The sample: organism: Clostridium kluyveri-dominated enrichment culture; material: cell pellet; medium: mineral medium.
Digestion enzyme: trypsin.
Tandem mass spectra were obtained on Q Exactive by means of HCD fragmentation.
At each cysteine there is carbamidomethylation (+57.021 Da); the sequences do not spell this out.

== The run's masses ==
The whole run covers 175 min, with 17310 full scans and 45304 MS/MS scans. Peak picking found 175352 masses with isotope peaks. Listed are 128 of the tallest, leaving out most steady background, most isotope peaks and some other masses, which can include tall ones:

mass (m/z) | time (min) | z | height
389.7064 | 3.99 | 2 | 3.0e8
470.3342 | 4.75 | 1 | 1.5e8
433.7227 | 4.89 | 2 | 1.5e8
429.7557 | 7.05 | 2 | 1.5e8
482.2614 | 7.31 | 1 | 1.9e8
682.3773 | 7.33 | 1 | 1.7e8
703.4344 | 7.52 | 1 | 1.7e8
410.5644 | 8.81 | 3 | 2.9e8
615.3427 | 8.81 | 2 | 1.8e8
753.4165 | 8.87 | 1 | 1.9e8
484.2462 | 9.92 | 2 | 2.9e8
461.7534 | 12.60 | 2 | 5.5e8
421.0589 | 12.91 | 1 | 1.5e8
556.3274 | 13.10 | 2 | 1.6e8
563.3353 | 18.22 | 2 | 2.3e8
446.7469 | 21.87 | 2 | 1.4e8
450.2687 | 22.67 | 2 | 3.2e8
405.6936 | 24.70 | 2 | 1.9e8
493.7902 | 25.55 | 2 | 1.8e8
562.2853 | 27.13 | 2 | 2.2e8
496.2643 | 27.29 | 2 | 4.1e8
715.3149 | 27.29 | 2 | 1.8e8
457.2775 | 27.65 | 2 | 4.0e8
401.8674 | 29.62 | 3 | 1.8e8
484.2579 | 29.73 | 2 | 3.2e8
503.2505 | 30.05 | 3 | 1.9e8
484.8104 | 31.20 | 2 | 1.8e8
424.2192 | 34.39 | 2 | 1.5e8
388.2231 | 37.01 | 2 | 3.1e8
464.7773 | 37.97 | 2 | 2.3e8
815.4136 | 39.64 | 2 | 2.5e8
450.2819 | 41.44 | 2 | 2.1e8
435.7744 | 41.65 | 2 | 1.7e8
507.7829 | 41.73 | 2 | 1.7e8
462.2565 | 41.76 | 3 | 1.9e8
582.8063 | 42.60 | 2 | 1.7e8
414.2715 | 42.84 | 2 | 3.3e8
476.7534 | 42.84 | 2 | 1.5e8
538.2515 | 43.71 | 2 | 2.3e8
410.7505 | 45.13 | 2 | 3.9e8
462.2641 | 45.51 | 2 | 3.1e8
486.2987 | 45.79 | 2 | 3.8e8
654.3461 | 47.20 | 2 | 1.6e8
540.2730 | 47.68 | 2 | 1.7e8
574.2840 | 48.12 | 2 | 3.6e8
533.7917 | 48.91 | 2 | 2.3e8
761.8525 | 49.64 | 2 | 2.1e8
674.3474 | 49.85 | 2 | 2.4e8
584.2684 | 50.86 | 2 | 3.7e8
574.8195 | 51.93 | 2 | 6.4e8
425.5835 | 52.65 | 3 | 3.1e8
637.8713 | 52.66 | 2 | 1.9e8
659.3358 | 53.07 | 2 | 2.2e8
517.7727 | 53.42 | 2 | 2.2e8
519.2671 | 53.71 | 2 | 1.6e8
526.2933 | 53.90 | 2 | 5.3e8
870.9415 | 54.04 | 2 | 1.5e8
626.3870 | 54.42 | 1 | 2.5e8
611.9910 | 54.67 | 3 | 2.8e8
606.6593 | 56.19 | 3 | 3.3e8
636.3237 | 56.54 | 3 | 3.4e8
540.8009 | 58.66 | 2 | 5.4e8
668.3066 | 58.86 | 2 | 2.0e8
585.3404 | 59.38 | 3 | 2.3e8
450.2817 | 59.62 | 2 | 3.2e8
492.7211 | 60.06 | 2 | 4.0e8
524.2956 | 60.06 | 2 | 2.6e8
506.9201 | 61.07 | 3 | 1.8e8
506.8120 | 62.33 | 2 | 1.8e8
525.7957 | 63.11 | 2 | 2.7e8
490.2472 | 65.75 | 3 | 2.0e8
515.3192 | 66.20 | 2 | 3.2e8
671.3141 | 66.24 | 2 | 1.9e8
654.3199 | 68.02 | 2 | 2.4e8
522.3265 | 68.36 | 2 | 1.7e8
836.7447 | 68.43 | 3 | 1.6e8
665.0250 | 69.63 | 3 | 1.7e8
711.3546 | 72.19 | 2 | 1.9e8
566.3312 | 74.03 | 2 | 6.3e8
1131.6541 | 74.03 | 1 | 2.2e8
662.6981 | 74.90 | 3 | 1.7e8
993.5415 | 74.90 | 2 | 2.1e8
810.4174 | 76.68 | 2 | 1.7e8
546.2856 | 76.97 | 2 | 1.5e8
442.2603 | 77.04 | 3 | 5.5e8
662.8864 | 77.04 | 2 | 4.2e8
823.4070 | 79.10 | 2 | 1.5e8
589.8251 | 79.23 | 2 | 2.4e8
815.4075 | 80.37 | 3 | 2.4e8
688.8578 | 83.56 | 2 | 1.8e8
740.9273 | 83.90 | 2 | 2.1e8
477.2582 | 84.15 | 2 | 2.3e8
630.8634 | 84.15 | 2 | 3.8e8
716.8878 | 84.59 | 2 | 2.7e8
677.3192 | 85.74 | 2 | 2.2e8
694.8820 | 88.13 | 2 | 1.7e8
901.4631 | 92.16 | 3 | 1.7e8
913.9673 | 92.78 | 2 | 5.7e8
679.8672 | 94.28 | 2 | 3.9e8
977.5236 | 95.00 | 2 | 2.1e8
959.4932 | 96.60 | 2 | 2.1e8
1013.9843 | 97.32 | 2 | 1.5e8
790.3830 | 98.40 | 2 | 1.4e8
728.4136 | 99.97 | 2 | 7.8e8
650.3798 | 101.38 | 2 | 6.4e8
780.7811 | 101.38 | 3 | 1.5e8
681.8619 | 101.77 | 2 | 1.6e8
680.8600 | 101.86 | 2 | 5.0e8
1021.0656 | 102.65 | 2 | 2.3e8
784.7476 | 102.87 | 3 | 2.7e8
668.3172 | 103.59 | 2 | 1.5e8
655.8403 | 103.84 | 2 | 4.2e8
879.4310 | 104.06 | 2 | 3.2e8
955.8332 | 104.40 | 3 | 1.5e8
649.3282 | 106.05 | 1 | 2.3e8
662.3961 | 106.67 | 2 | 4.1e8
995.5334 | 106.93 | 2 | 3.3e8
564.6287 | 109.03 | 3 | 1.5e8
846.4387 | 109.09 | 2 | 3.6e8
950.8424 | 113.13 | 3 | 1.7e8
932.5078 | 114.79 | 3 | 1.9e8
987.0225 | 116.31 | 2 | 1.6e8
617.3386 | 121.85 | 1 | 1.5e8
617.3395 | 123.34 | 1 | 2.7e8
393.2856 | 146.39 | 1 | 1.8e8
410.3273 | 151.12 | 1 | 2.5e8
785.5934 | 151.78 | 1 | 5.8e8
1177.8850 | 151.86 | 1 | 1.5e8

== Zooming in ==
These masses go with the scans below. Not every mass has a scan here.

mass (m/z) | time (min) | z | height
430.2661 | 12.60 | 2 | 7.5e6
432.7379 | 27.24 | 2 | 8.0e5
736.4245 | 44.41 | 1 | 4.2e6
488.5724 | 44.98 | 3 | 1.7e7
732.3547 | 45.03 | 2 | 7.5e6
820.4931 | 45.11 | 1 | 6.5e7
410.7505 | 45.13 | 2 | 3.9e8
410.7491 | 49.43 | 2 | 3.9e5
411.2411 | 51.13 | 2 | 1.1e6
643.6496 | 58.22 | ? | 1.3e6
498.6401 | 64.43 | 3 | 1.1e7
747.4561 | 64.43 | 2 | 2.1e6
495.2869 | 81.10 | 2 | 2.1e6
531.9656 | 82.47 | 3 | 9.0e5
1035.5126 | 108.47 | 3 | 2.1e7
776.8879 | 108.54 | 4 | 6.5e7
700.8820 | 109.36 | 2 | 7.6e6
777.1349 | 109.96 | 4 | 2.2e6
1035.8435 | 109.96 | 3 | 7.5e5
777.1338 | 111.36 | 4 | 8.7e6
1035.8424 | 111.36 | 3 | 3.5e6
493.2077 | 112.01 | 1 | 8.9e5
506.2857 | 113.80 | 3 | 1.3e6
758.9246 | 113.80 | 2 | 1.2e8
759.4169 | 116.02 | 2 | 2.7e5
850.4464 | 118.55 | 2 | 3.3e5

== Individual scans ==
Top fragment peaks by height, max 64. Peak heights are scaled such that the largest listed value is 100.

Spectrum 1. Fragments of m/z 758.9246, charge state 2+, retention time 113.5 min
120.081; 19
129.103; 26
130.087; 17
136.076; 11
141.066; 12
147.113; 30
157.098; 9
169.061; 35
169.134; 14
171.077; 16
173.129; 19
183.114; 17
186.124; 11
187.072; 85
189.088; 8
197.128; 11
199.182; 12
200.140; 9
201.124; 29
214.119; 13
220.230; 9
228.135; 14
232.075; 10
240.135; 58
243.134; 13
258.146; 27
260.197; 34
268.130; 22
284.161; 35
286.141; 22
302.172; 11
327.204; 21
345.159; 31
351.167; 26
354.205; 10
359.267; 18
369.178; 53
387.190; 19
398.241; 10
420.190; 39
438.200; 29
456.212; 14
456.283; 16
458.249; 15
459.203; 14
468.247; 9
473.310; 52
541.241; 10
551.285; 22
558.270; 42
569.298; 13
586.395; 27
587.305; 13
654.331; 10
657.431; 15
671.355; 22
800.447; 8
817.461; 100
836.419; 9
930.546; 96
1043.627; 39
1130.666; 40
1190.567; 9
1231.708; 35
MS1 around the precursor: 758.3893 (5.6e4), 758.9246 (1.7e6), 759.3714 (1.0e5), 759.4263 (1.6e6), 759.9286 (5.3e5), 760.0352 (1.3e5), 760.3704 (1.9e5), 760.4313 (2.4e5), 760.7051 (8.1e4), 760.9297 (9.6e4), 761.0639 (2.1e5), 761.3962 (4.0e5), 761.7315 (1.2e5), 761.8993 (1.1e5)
ID: EGVTSLICAINVLK
Match confidence: 0.99
Explained peaks:
147.11,y1 +K
260.20,y2 +L
359.27,y3 +V
473.31,y4 +N
586.40,y5 +I
657.43,y6 +A
817.46,y7 +C
930.55,y8 +I
1043.63,y9 +L
1130.67,y10 +S
1231.71,y11 +T
187.07,b2 +EG
286.14,b3 +V
387.19,b4 +T
587.31,b6 +SL
129.10,y1-H2O
130.09,y1-NH3
456.28,y4-NH3
169.06,b2-H2O
268.13,b3-H2O
369.18,b4-H2O
456.21,b5-H2O
569.30,b6-H2O
258.15,a3
157.10,int(GV)
171.08,int(TS-H2O)
173.13,int(VT-CO)
183.11,int(VT-H2O)
186.12,int(NV-CO)
189.09,int(TS)
200.14,int(IN-CO)
201.12,int(VT)
214.12,int(NV)
228.14,int(IN)
232.08,int(CA)
284.16,int(TSL-H2O)
302.17,int(TSL)
327.20,int(INV)
345.16,int(ICA)
398.24,int(AINV)
459.20,int(CAIN)

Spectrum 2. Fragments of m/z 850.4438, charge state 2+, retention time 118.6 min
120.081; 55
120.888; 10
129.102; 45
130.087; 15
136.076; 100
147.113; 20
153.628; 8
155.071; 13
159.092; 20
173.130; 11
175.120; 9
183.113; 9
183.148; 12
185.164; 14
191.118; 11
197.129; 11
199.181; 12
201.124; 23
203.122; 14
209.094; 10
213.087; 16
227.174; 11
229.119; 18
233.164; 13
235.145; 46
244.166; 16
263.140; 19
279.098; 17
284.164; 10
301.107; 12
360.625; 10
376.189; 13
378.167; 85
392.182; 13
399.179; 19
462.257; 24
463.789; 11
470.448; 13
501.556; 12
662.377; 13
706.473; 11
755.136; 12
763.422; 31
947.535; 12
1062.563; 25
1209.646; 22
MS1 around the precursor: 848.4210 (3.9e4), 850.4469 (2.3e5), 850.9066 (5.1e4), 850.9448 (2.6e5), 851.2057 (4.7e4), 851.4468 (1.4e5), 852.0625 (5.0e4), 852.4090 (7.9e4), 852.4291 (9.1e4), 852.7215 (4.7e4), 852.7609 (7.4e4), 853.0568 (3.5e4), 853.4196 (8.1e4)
ID: VYDLFDAITTVSEVK
Match confidence: 0.99
Explained peaks:
147.11,y1 +K
462.26,y4 +SEV
662.38,y6 +TV
763.42,y7 +T
947.54,y9 +AI
1062.56,y10 +D
1209.65,y11 +F
263.14,b2 +VY
378.17,b3 +D
129.10,y1-H2O
130.09,y1-NH3
235.15,a2
173.13,int(TV-CO)
183.11,int(TV-H2O)
201.12,int(TV)
229.12,int(DL)
279.10,int(YD)
376.19,int(DLF)
392.18,int(YDL)
120.08,F immonium
136.08,Y immonium

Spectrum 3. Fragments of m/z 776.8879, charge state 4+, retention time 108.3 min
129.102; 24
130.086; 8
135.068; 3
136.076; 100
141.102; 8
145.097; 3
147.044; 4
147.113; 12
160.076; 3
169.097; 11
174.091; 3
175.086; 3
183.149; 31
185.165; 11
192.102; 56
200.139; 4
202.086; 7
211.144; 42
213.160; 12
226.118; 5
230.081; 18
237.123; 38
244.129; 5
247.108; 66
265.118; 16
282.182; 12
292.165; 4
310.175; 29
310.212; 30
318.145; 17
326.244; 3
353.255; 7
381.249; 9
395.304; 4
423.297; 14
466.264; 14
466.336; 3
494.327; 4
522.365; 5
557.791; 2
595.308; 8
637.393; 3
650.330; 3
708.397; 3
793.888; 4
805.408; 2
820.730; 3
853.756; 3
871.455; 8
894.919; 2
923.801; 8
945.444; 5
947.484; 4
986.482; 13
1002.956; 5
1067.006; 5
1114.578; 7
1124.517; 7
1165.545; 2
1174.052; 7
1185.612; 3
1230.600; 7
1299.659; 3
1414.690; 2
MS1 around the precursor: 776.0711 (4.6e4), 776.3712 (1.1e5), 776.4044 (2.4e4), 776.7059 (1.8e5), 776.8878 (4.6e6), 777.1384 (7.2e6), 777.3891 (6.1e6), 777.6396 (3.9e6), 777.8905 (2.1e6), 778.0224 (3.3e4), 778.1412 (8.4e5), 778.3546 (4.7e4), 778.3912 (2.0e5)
ID: YTAPLVLVDKDTSDATDNAKDYIEGVYK
Match confidence: 0.99
Explained peaks:
147.11,y1 +K
310.18,y2 +Y
466.26,y4 +GV
595.31,y5 +E
708.40,y6 +I
871.46,y7 +Y
986.48,y8 +D
1114.58,y9 +K
557.79,y9 2+
1185.61,y10 +A
1299.66,y11 +N
650.33,y11 2+
1414.69,y12 +D
793.89,y14 2+ +AT
894.92,y16 2+ +SD
945.44,y17 2+ +T
1002.96,y18 2+ +D
1067.01,y19 2+ +K
1124.52,y20 2+ +D
1174.05,y21 2+ +V
1230.60,y22 2+ +L
820.73,y22 3+
853.76,y23 3+ +V
923.80,y25 3+ +PL
947.48,y26 3+ +A
265.12,b2 +YT
129.10,y1-H2O
130.09,y1-NH3
292.17,y2-H2O
1165.55,y21-NH3 2+
247.11,b2-H2O
318.15,b3-H2O
237.12,a2
141.10,int(AP-CO)
169.10,int(AP)
183.15,int(PL-CO)
185.17,int(LV-CO)
200.14,int(AK)
211.14,int(PL)
213.16,int(LV)
244.13,int(DK)
282.18,int(APL)
310.21,int(PLV)
326.24,int(LVL)
381.25,int(APLV)
423.30,int(PLVL)
522.37,int(PLVLV)
637.39,int(PLVLVD)
136.08,Y immonium

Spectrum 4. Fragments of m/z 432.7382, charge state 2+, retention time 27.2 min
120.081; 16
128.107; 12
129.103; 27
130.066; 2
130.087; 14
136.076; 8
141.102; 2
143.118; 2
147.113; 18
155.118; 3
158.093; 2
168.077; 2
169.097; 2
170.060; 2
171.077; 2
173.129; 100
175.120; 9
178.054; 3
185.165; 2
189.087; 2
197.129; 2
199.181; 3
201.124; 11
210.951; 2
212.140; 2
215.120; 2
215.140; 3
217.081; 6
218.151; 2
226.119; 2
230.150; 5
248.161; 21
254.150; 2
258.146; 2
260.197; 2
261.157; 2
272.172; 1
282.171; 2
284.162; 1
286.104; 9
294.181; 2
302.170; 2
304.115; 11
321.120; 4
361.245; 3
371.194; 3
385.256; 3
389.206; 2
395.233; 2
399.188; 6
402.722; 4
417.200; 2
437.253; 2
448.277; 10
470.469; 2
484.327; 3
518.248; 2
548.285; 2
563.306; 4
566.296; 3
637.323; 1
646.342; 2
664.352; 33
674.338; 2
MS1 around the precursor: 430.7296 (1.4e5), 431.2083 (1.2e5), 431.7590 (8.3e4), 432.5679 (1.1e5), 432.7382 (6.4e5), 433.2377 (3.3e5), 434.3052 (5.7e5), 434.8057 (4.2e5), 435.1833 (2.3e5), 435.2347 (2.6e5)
ID: SITDSITK
Match confidence: 0.99
Explained peaks:
147.11,y1 +K
248.16,y2 +T
361.25,y3 +I
448.28,y4 +S
563.31,y5 +D
664.35,y6 +T
201.12,b2 +SI
302.17,b3 +T
417.20,b4 +D
129.10,y1-H2O
130.09,y1-NH3
230.15,y2-H2O
646.34,y6-H2O
284.16,b3-H2O
399.19,b4-H2O
173.13,a2
389.21,a4
189.09,int(TD-CO)
197.13,int(IT-H2O)
215.14,int(IT)
217.08,int(TD)
286.10,int(TDS-H2O)
304.12,int(TDS)

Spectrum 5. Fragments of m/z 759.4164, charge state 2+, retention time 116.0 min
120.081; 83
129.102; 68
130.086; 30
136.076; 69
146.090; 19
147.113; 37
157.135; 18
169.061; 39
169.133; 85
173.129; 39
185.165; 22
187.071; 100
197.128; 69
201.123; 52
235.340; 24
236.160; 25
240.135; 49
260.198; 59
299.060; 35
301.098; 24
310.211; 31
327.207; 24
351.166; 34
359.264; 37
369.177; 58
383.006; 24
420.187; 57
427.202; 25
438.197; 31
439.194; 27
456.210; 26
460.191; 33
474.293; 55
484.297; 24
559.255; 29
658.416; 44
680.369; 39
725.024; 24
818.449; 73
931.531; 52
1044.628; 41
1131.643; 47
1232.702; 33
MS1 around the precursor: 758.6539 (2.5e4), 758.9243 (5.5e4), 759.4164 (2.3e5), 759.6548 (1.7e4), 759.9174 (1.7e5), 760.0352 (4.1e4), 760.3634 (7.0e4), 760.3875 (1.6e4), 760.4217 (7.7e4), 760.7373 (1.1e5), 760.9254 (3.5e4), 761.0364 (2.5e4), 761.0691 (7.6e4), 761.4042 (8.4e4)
Relative to scan 1, the neutral mass is about 0.98 Da heavier. Shared peaks include that scan's b2, y1, y2 and y3. Shifted by that mass: that scan's y4 to 474.29, y6 to 658.42, y7 to 818.45, y8 to 931.53, y9 to 1044.63.
ID: EGVTSLICAIN[+0.9840]VLK
Match confidence: 0.99
Explained peaks:
147.11,y1 +K
260.20,y2 +L
359.26,y3 +V
474.29,y4 +N[+0.9840]
658.42,y6 +AI
818.45,y7 +C
931.53,y8 +I
1044.63,y9 +L
1131.64,y10 +S
1232.70,y11 +T
187.07,b2 +EG
129.10,y1-H2O
130.09,y1-NH3
169.06,b2-H2O
369.18,b4-H2O
456.21,b5-H2O
173.13,int(VT-CO)
201.12,int(VT)
460.19,int(CAIN[+0.9840])

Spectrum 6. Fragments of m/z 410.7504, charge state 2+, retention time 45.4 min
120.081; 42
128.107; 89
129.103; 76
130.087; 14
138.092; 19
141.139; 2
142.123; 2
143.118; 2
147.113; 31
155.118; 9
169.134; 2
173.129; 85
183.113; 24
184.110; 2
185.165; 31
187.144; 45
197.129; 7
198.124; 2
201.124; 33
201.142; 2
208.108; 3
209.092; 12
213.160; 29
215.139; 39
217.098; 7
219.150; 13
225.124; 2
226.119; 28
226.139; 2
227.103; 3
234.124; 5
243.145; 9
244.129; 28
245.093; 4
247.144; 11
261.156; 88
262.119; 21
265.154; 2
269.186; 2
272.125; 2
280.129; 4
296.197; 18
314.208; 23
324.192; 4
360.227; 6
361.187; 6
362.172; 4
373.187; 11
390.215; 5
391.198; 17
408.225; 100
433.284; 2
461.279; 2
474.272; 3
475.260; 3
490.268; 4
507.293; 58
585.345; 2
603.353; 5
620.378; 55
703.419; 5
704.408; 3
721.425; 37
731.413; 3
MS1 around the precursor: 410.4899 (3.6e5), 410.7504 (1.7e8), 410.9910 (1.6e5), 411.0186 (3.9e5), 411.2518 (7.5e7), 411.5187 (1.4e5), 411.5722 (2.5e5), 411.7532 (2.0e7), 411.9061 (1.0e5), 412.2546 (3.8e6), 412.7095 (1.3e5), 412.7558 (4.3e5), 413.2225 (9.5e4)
ID: VTLVFNK
Match confidence: 0.99
Explained peaks:
147.11,y1 +K
261.16,y2 +N
408.23,y3 +F
507.29,y4 +V
620.38,y5 +L
721.43,y6 +T
201.12,b2 +VT
314.21,b3 +L
129.10,y1-H2O
130.09,y1-NH3
243.15,y2-H2O
244.13,y2-NH3
390.22,y3-H2O
391.20,y3-NH3
490.27,y4-NH3
603.35,y5-NH3
703.42,y6-H2O
183.11,b2-H2O
296.20,b3-H2O
173.13,a2
185.17,int(LV-CO)
187.14,int(TL-CO)
197.13,int(TL-H2O)
213.16,int(LV)
215.14,int(TL)
219.15,int(VF-CO)
234.12,int(FN-CO)
247.14,int(VF)
262.12,int(FN)
360.23,int(LVF)
361.19,int(VFN)
461.28,int(TLVF)
474.27,int(LVFN)
120.08,F immonium

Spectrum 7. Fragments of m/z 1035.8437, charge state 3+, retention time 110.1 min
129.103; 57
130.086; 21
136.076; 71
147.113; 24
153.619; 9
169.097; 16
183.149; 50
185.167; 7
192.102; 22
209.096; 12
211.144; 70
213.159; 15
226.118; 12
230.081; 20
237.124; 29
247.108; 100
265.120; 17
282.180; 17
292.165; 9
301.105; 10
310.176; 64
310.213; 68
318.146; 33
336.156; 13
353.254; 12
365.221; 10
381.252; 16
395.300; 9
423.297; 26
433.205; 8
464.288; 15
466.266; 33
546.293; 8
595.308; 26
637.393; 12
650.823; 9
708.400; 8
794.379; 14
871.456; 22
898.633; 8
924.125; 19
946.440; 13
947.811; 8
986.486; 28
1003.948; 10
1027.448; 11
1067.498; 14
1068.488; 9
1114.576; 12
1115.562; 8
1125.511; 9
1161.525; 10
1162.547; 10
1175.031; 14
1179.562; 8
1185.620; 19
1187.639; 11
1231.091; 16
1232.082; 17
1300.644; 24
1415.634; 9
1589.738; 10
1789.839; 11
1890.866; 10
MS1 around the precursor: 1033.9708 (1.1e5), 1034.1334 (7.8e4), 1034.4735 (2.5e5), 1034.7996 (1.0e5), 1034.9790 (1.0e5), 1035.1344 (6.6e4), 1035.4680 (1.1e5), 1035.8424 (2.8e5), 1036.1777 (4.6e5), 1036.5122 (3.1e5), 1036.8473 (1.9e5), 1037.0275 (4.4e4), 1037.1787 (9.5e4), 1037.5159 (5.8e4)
Relative to scan 3, the neutral mass is about 0.99 Da heavier. The peaks in common include that scan's y2, y4, y5, y6, y7, y8, y9 and y10. Moved by the same mass, divided by the ion's charge: scan 3's y11 to 1300.64, y11 2+ to 650.82, y14 2+ to 794.38, y19 2+ to 1067.50, y22 2+ to 1231.09.
ID: YTAPLVLVDKDTSDATDN[+0.9840]AKDYIEGVYK
Match confidence: 0.99
Explained peaks:
147.11,y1 +K
310.18,y2 +Y
466.27,y4 +GV
595.31,y5 +E
708.40,y6 +I
871.46,y7 +Y
986.49,y8 +D
1114.58,y9 +K
1185.62,y10 +A
1300.64,y11 +N[+0.9840]
650.82,y11 2+
794.38,y14 2+ +ATD
1890.87,y17 +TSD
1067.50,y19 2+ +KD
1231.09,y22 2+ +LVD
924.13,y25 3+ +PLV
947.81,y26 3+ +A
265.12,b2 +YT
336.16,b3 +A
433.21,b4 +P
546.29,b5 +L
129.10,y1-H2O
130.09,y1-NH3
292.17,y2-H2O
247.11,b2-H2O
318.15,b3-H2O
237.12,a2
169.10,int(AP)
183.15,int(PL-CO)
185.17,int(LV-CO)
211.14,int(PL)
213.16,int(LV)
282.18,int(APL)
310.21,int(PLV)
381.25,int(APLV)
423.30,int(PLVL)
637.39,int(PLVLVD)
136.08,Y immonium

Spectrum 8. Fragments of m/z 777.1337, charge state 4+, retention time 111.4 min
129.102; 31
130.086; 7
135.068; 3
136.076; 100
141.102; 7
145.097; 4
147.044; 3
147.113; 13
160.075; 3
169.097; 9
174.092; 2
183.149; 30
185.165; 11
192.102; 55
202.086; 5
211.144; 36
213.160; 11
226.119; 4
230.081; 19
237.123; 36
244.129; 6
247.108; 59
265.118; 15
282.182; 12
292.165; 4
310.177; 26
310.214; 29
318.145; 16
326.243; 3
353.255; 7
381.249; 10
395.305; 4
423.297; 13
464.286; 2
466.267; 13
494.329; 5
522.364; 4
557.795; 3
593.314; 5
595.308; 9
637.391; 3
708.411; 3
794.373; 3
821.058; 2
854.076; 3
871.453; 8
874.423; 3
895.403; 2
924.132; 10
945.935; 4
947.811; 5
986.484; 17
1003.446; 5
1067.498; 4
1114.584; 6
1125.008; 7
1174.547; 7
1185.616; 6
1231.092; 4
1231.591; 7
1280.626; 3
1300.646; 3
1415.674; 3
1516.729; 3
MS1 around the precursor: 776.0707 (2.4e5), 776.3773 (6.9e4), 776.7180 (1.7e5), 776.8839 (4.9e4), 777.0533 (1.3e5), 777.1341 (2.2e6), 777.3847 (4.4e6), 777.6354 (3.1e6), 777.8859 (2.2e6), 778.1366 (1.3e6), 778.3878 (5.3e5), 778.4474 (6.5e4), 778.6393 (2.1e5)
The same neutral mass as scan 7, in a different charge state. Recurring here: scan 7's y9, y10, y11, y14 2+, y19 2+, y22 2+, y25 3+ and y26 3+.
ID: YTAPLVLVDKDTSDATDN[+0.9840]AKDYIEGVYK
Match confidence: 0.99
Explained peaks:
147.11,y1 +K
310.18,y2 +Y
466.27,y4 +GV
595.31,y5 +E
871.45,y7 +YI
986.48,y8 +D
1114.58,y9 +K
557.80,y9 2+
1185.62,y10 +A
593.31,y10 2+
1300.65,y11 +N[+0.9840]
1415.67,y12 +D
1516.73,y13 +T
794.37,y14 2+ +A
895.40,y16 2+ +SD
945.94,y17 2+ +T
1003.45,y18 2+ +D
1067.50,y19 2+ +K
1125.01,y20 2+ +D
1174.55,y21 2+ +V
1231.09,y22 2+ +L
821.06,y22 3+
1280.63,y23 2+ +V
854.08,y23 3+
924.13,y25 3+ +PL
947.81,y26 3+ +A
265.12,b2 +YT
129.10,y1-H2O
130.09,y1-NH3
292.17,y2-H2O
247.11,b2-H2O
318.15,b3-H2O
237.12,a2
141.10,int(AP-CO)
169.10,int(AP)
183.15,int(PL-CO)
185.17,int(LV-CO)
211.14,int(PL)
213.16,int(LV)
244.13,int(DK)
282.18,int(APL)
310.21,int(PLV)
326.24,int(LVL)
381.25,int(APLV)
423.30,int(PLVL)
522.36,int(PLVLV)
637.39,int(PLVLVD)
136.08,Y immonium
1231.59,y22 2+ iso1

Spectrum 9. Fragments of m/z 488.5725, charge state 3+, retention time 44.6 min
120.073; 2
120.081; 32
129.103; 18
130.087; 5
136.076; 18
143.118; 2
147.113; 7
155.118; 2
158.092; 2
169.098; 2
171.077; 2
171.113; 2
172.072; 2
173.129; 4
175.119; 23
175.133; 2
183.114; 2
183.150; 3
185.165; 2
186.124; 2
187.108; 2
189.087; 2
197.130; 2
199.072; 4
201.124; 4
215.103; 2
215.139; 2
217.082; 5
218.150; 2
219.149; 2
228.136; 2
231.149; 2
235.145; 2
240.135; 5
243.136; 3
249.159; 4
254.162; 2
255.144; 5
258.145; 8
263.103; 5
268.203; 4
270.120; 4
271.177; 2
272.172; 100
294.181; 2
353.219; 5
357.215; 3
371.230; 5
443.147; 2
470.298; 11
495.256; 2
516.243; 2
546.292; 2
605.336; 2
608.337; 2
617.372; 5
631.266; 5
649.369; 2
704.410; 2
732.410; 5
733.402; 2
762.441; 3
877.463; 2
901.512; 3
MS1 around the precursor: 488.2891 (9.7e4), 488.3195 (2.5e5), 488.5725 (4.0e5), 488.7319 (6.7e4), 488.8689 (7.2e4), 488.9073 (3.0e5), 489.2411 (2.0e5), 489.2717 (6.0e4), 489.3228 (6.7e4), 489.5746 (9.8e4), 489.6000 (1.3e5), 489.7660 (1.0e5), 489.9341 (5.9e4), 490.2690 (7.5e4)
ID: no peptide assigned

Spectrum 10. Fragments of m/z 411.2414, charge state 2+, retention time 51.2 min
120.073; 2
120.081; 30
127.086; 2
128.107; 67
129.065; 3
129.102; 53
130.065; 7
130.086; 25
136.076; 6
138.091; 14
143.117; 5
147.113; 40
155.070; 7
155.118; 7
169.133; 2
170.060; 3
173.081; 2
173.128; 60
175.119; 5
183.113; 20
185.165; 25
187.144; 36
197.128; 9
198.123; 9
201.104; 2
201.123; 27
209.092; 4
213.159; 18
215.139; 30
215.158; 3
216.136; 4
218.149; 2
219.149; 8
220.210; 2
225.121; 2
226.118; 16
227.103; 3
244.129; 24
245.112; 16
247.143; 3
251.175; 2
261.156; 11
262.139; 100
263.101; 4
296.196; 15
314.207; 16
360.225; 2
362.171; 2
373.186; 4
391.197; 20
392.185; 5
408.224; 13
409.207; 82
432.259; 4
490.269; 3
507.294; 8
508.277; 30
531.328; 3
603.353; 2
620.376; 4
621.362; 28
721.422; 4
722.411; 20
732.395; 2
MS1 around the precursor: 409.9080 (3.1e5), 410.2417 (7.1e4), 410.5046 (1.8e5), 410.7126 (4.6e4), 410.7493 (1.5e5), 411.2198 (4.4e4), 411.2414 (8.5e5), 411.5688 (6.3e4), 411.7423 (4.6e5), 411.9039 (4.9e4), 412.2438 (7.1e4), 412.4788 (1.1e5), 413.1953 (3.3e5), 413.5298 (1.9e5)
Against scan 6, this peptide measures about 0.98 Da heavier. Recurring here: scan 6's b2, b3 and y1. Moved by the same mass: that scan's y2 to 262.14, y3 to 409.21, y4 to 508.28, y5 to 621.36, y6 to 722.41.
ID: VTLVFN[+0.9840]K
Match confidence: 0.98
Explained peaks:
147.11,y1 +K
262.14,y2 +N[+0.9840]
409.21,y3 +F
508.28,y4 +V
621.36,y5 +L
722.41,y6 +T
201.12,b2 +VT
314.21,b3 +L
129.10,y1-H2O
130.09,y1-NH3
244.13,y2-H2O
245.11,y2-NH3
391.20,y3-H2O
392.19,y3-NH3
490.27,y4-H2O
183.11,b2-H2O
296.20,b3-H2O
173.13,a2
185.17,int(LV-CO)
187.14,int(TL-CO)
197.13,int(TL-H2O)
213.16,int(LV)
215.14,int(TL)
219.15,int(VF-CO)
247.14,int(VF)
263.10,int(FN[+0.9840])
360.23,int(LVF)
362.17,int(VFN[+0.9840])
120.08,F immonium

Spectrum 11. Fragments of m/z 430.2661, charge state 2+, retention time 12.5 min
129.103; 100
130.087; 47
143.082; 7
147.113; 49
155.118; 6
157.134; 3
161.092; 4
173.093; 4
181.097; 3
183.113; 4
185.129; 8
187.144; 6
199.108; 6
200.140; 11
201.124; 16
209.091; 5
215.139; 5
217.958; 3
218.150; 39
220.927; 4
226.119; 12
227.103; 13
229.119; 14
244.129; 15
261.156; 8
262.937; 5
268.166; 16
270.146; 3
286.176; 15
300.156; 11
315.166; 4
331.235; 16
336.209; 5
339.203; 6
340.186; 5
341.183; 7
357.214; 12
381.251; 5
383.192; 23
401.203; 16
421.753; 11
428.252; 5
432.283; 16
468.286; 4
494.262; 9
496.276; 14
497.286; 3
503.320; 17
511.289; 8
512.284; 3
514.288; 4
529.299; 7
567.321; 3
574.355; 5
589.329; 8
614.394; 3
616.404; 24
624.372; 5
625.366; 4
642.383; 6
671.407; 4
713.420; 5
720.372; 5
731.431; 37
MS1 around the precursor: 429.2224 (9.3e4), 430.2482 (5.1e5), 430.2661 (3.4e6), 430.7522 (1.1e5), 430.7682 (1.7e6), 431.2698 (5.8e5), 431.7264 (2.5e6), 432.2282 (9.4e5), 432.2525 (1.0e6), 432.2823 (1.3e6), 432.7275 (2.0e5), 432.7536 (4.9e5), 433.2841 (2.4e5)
ID: KDLATLAK
Match confidence: 0.99
Explained peaks:
147.11,y1 +K
218.15,y2 +A
331.24,y3 +L
432.28,y4 +T
503.32,y5 +A
616.40,y6 +L
731.43,y7 +D
244.13,b2 +KD
357.21,b3 +L
428.25,b4 +A
529.30,b5 +T
642.38,b6 +L
713.42,b7 +A
129.10,y1-H2O
130.09,y1-NH3
200.14,y2-H2O
201.12,y2-NH3
226.12,b2-H2O
227.10,b2-NH3
339.20,b3-H2O
340.19,b3-NH3
511.29,b5-H2O
624.37,b6-H2O
421.75,p-NH3 2+
157.13,int(LA-CO)
173.09,int(AT)
185.13,int(LA)
187.14,int(TL-CO)
215.14,int(TL)
229.12,int(DL)
268.17,int(LAT-H2O)
286.18,int(LAT)
300.16,int(DLA)
401.20,int(DLAT)

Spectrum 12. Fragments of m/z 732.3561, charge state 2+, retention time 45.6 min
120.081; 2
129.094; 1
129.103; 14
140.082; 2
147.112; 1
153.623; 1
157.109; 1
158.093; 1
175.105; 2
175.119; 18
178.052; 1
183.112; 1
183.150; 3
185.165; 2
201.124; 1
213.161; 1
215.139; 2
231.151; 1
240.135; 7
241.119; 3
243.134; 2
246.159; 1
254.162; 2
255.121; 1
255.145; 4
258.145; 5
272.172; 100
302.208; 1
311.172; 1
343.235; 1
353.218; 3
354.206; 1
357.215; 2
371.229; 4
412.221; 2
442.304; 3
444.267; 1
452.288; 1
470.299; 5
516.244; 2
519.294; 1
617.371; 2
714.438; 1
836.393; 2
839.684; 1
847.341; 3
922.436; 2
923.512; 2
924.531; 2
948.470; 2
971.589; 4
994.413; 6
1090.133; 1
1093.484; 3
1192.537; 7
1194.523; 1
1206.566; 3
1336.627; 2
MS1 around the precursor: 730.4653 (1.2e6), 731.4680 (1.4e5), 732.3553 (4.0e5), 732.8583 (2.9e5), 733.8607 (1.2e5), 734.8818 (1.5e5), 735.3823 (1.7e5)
ID: no reliable match

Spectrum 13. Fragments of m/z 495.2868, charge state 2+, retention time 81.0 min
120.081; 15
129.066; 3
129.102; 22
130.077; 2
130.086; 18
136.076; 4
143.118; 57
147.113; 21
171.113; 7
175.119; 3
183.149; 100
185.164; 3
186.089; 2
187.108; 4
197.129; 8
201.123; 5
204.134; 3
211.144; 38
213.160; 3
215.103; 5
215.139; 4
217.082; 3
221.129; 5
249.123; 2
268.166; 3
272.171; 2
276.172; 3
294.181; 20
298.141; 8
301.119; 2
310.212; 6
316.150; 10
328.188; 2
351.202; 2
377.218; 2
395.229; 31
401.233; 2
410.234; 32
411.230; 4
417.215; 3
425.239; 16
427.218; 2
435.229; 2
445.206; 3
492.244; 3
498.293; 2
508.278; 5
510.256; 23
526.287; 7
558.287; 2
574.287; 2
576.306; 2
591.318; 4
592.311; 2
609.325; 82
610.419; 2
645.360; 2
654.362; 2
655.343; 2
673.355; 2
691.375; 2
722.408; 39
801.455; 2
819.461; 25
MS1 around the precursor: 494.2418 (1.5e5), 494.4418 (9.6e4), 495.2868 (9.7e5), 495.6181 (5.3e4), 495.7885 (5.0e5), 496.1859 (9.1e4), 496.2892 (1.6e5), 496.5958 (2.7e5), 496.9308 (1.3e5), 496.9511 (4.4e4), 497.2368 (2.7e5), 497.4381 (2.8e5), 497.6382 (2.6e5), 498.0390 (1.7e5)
ID: GLPIVDTFK
Match confidence: 0.99
Explained peaks:
147.11,y1 +K
294.18,y2 +F
395.23,y3 +T
510.26,y4 +D
609.33,y5 +V
722.41,y6 +I
819.46,y7 +P
410.23,y7 2+
171.11,b2 +GL
268.17,b3 +P
129.10,y1-H2O
130.09,y1-NH3
276.17,y2-H2O
377.22,y3-H2O
492.24,y4-H2O
591.32,y5-H2O
801.46,y7-H2O
401.23,y7-H2O 2+
143.12,a2
183.15,int(LP-CO)
185.16,int(IV-CO)
187.11,int(VD-CO)
211.14,int(LP)
213.16,int(IV)
215.10,int(VD)
217.08,int(DT)
221.13,int(TF-CO)
249.12,int(TF)
298.14,int(VDT-H2O)
310.21,int(PIV)
316.15,int(VDT)
328.19,int(IVD)
425.24,int(PIVD)
526.29,int(PIVDT)
673.36,int(PIVDTF)
120.08,F immonium

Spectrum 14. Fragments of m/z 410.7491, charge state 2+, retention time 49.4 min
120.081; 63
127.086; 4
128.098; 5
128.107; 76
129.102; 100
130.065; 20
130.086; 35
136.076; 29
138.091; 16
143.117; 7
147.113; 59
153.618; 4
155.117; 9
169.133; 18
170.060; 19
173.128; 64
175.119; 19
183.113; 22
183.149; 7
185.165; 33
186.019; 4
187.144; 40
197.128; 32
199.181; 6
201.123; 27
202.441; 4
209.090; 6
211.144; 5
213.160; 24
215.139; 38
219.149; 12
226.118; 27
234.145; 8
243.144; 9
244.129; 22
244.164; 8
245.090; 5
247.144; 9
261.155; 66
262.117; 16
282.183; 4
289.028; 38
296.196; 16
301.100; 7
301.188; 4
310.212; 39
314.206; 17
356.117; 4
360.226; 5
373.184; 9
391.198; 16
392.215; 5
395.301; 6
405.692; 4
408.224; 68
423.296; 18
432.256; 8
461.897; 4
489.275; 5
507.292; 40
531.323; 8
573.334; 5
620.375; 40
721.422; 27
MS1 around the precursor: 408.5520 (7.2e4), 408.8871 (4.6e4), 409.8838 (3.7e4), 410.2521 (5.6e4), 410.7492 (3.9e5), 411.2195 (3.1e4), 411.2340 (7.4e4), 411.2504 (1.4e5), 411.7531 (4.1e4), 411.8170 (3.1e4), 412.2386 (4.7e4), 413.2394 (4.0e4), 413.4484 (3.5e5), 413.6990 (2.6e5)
Same precursor as scan 6, but 4 min later. Shared peaks include scan 6's b2, b3, y1, y2, y3, y4, y5 and y6.
ID: VTLVFNK
Match confidence: 0.99
Explained peaks:
147.11,y1 +K
261.16,y2 +N
408.22,y3 +F
507.29,y4 +V
620.38,y5 +L
721.42,y6 +T
201.12,b2 +VT
314.21,b3 +L
129.10,y1-H2O
130.09,y1-NH3
243.14,y2-H2O
244.13,y2-NH3
391.20,y3-NH3
183.11,b2-H2O
296.20,b3-H2O
173.13,a2
185.17,int(LV-CO)
187.14,int(TL-CO)
197.13,int(TL-H2O)
213.16,int(LV)
215.14,int(TL)
219.15,int(VF-CO)
247.14,int(VF)
262.12,int(FN)
360.23,int(LVF)
120.08,F immonium

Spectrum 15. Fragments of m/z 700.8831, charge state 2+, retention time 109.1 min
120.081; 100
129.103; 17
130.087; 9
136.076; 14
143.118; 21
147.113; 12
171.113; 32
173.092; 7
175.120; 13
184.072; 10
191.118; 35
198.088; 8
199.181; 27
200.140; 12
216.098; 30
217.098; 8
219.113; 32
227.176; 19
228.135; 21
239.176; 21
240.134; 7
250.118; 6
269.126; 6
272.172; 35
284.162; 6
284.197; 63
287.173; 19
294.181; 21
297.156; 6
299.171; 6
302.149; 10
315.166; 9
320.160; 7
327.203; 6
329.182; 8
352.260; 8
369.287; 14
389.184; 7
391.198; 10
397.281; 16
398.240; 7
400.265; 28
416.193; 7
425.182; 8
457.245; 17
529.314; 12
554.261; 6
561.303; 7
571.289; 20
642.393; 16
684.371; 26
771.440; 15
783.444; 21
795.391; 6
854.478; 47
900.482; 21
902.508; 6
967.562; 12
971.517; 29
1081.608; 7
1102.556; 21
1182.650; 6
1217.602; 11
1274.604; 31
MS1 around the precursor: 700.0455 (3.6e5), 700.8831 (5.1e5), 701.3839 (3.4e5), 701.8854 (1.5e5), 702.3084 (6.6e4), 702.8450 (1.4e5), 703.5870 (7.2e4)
ID: FATNIAVLNYFK
Match confidence: 0.99
Explained peaks:
147.11,y1 +K
294.18,y2 +F
457.25,y3 +Y
571.29,y4 +N
684.37,y5 +L
783.44,y6 +V
854.48,y7 +A
967.56,y8 +I
1081.61,y9 +N
1182.65,y10 +T
219.11,b2 +FA
320.16,b3 +T
129.10,y1-H2O
130.09,y1-NH3
554.26,y4-NH3
302.15,b3-H2O
416.19,b4-H2O
191.12,a2
299.17,int(NIA)
327.20,int(VLN)
329.18,int(TNI)
391.20,int(LNY)
398.24,int(NIAV)
425.18,int(NYF)
120.08,F immonium
136.08,Y immonium
Likely interfering peptide: IGIILGSGLGDMAEEIEKPR [z=3] - b2 171.11, y1 175.12, y2 272.17, b3 284.20, b4 397.28, y3 400.27, y5 642.39, y6 771.44, y7 900.48, y8 971.52, y9 1102.56, y11 1274.60

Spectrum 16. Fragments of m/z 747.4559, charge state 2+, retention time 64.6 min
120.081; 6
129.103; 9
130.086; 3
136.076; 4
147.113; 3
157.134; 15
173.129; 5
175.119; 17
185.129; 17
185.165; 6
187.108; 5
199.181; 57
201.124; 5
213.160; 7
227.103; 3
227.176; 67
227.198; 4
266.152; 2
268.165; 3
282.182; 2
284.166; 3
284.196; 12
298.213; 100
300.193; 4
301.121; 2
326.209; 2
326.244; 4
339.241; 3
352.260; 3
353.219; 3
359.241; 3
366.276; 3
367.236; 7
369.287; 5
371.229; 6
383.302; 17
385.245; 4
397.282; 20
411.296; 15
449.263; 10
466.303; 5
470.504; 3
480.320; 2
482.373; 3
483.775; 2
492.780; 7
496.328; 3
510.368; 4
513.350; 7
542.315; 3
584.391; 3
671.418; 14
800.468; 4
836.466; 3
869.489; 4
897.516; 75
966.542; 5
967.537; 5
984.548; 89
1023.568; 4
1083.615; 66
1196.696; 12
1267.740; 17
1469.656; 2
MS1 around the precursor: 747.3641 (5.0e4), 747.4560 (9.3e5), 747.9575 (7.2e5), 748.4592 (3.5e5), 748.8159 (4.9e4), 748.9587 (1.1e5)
ID: LIAIVSPESAPIKR
Match confidence: 0.99
Explained peaks:
175.12,y1 +R
513.35,y4 +PIK
584.39,y5 +A
671.42,y6 +S
800.47,y7 +E
897.52,y8 +P
449.26,y8 2+
984.55,y9 +S
492.78,y9 2+
1083.62,y10 +V
542.32,y10 2+
1196.70,y11 +I
1267.74,y12 +A
227.18,b2 +LI
298.21,b3 +A
411.30,b4 +I
510.37,b5 +V
496.33,y4-NH3
966.54,y9-H2O
967.54,y9-NH3
483.78,y9-H2O 2+
199.18,a2
383.30,a4
482.37,a5
157.13,int(IA-CO)
185.13,int(IA)
185.17,int(IV-CO)
187.11,int(VS)
213.16,int(IV)
227.10,int(PE)
282.18,int(API)
284.20,int(AIV)
300.19,int(IVS)
339.24,int(PIK)
371.23,int(AIVS)
397.28,int(IAIV)

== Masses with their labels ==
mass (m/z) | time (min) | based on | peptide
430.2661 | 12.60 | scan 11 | KDLATLAK
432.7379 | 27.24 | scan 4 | SITDSITK
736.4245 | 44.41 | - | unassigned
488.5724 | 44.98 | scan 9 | unassigned
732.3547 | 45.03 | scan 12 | unassigned
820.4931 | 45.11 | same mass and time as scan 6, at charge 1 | VTLVFNK
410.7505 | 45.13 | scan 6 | VTLVFNK
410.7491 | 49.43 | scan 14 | VTLVFNK
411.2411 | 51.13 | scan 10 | VTLVFN[+0.9840]K
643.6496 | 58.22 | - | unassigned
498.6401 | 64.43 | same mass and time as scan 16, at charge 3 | LIAIVSPESAPIKR
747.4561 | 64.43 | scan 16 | LIAIVSPESAPIKR
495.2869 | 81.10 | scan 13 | GLPIVDTFK
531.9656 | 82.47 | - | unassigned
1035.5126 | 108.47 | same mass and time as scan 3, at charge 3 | YTAPLVLVDKDTSDATDNAKDYIEGVYK
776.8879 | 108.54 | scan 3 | YTAPLVLVDKDTSDATDNAKDYIEGVYK
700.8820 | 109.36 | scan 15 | FATNIAVLNYFK
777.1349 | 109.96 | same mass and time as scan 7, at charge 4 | YTAPLVLVDKDTSDATDN[+0.9840]AKDYIEGVYK
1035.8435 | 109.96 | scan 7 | YTAPLVLVDKDTSDATDN[+0.9840]AKDYIEGVYK
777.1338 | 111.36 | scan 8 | YTAPLVLVDKDTSDATDN[+0.9840]AKDYIEGVYK
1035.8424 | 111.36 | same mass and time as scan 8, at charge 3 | YTAPLVLVDKDTSDATDN[+0.9840]AKDYIEGVYK
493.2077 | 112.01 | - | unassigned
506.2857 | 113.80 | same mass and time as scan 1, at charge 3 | EGVTSLICAINVLK
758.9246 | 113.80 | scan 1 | EGVTSLICAINVLK
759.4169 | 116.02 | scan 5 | EGVTSLICAIN[+0.9840]VLK
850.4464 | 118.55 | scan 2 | VYDLFDAITTVSEVK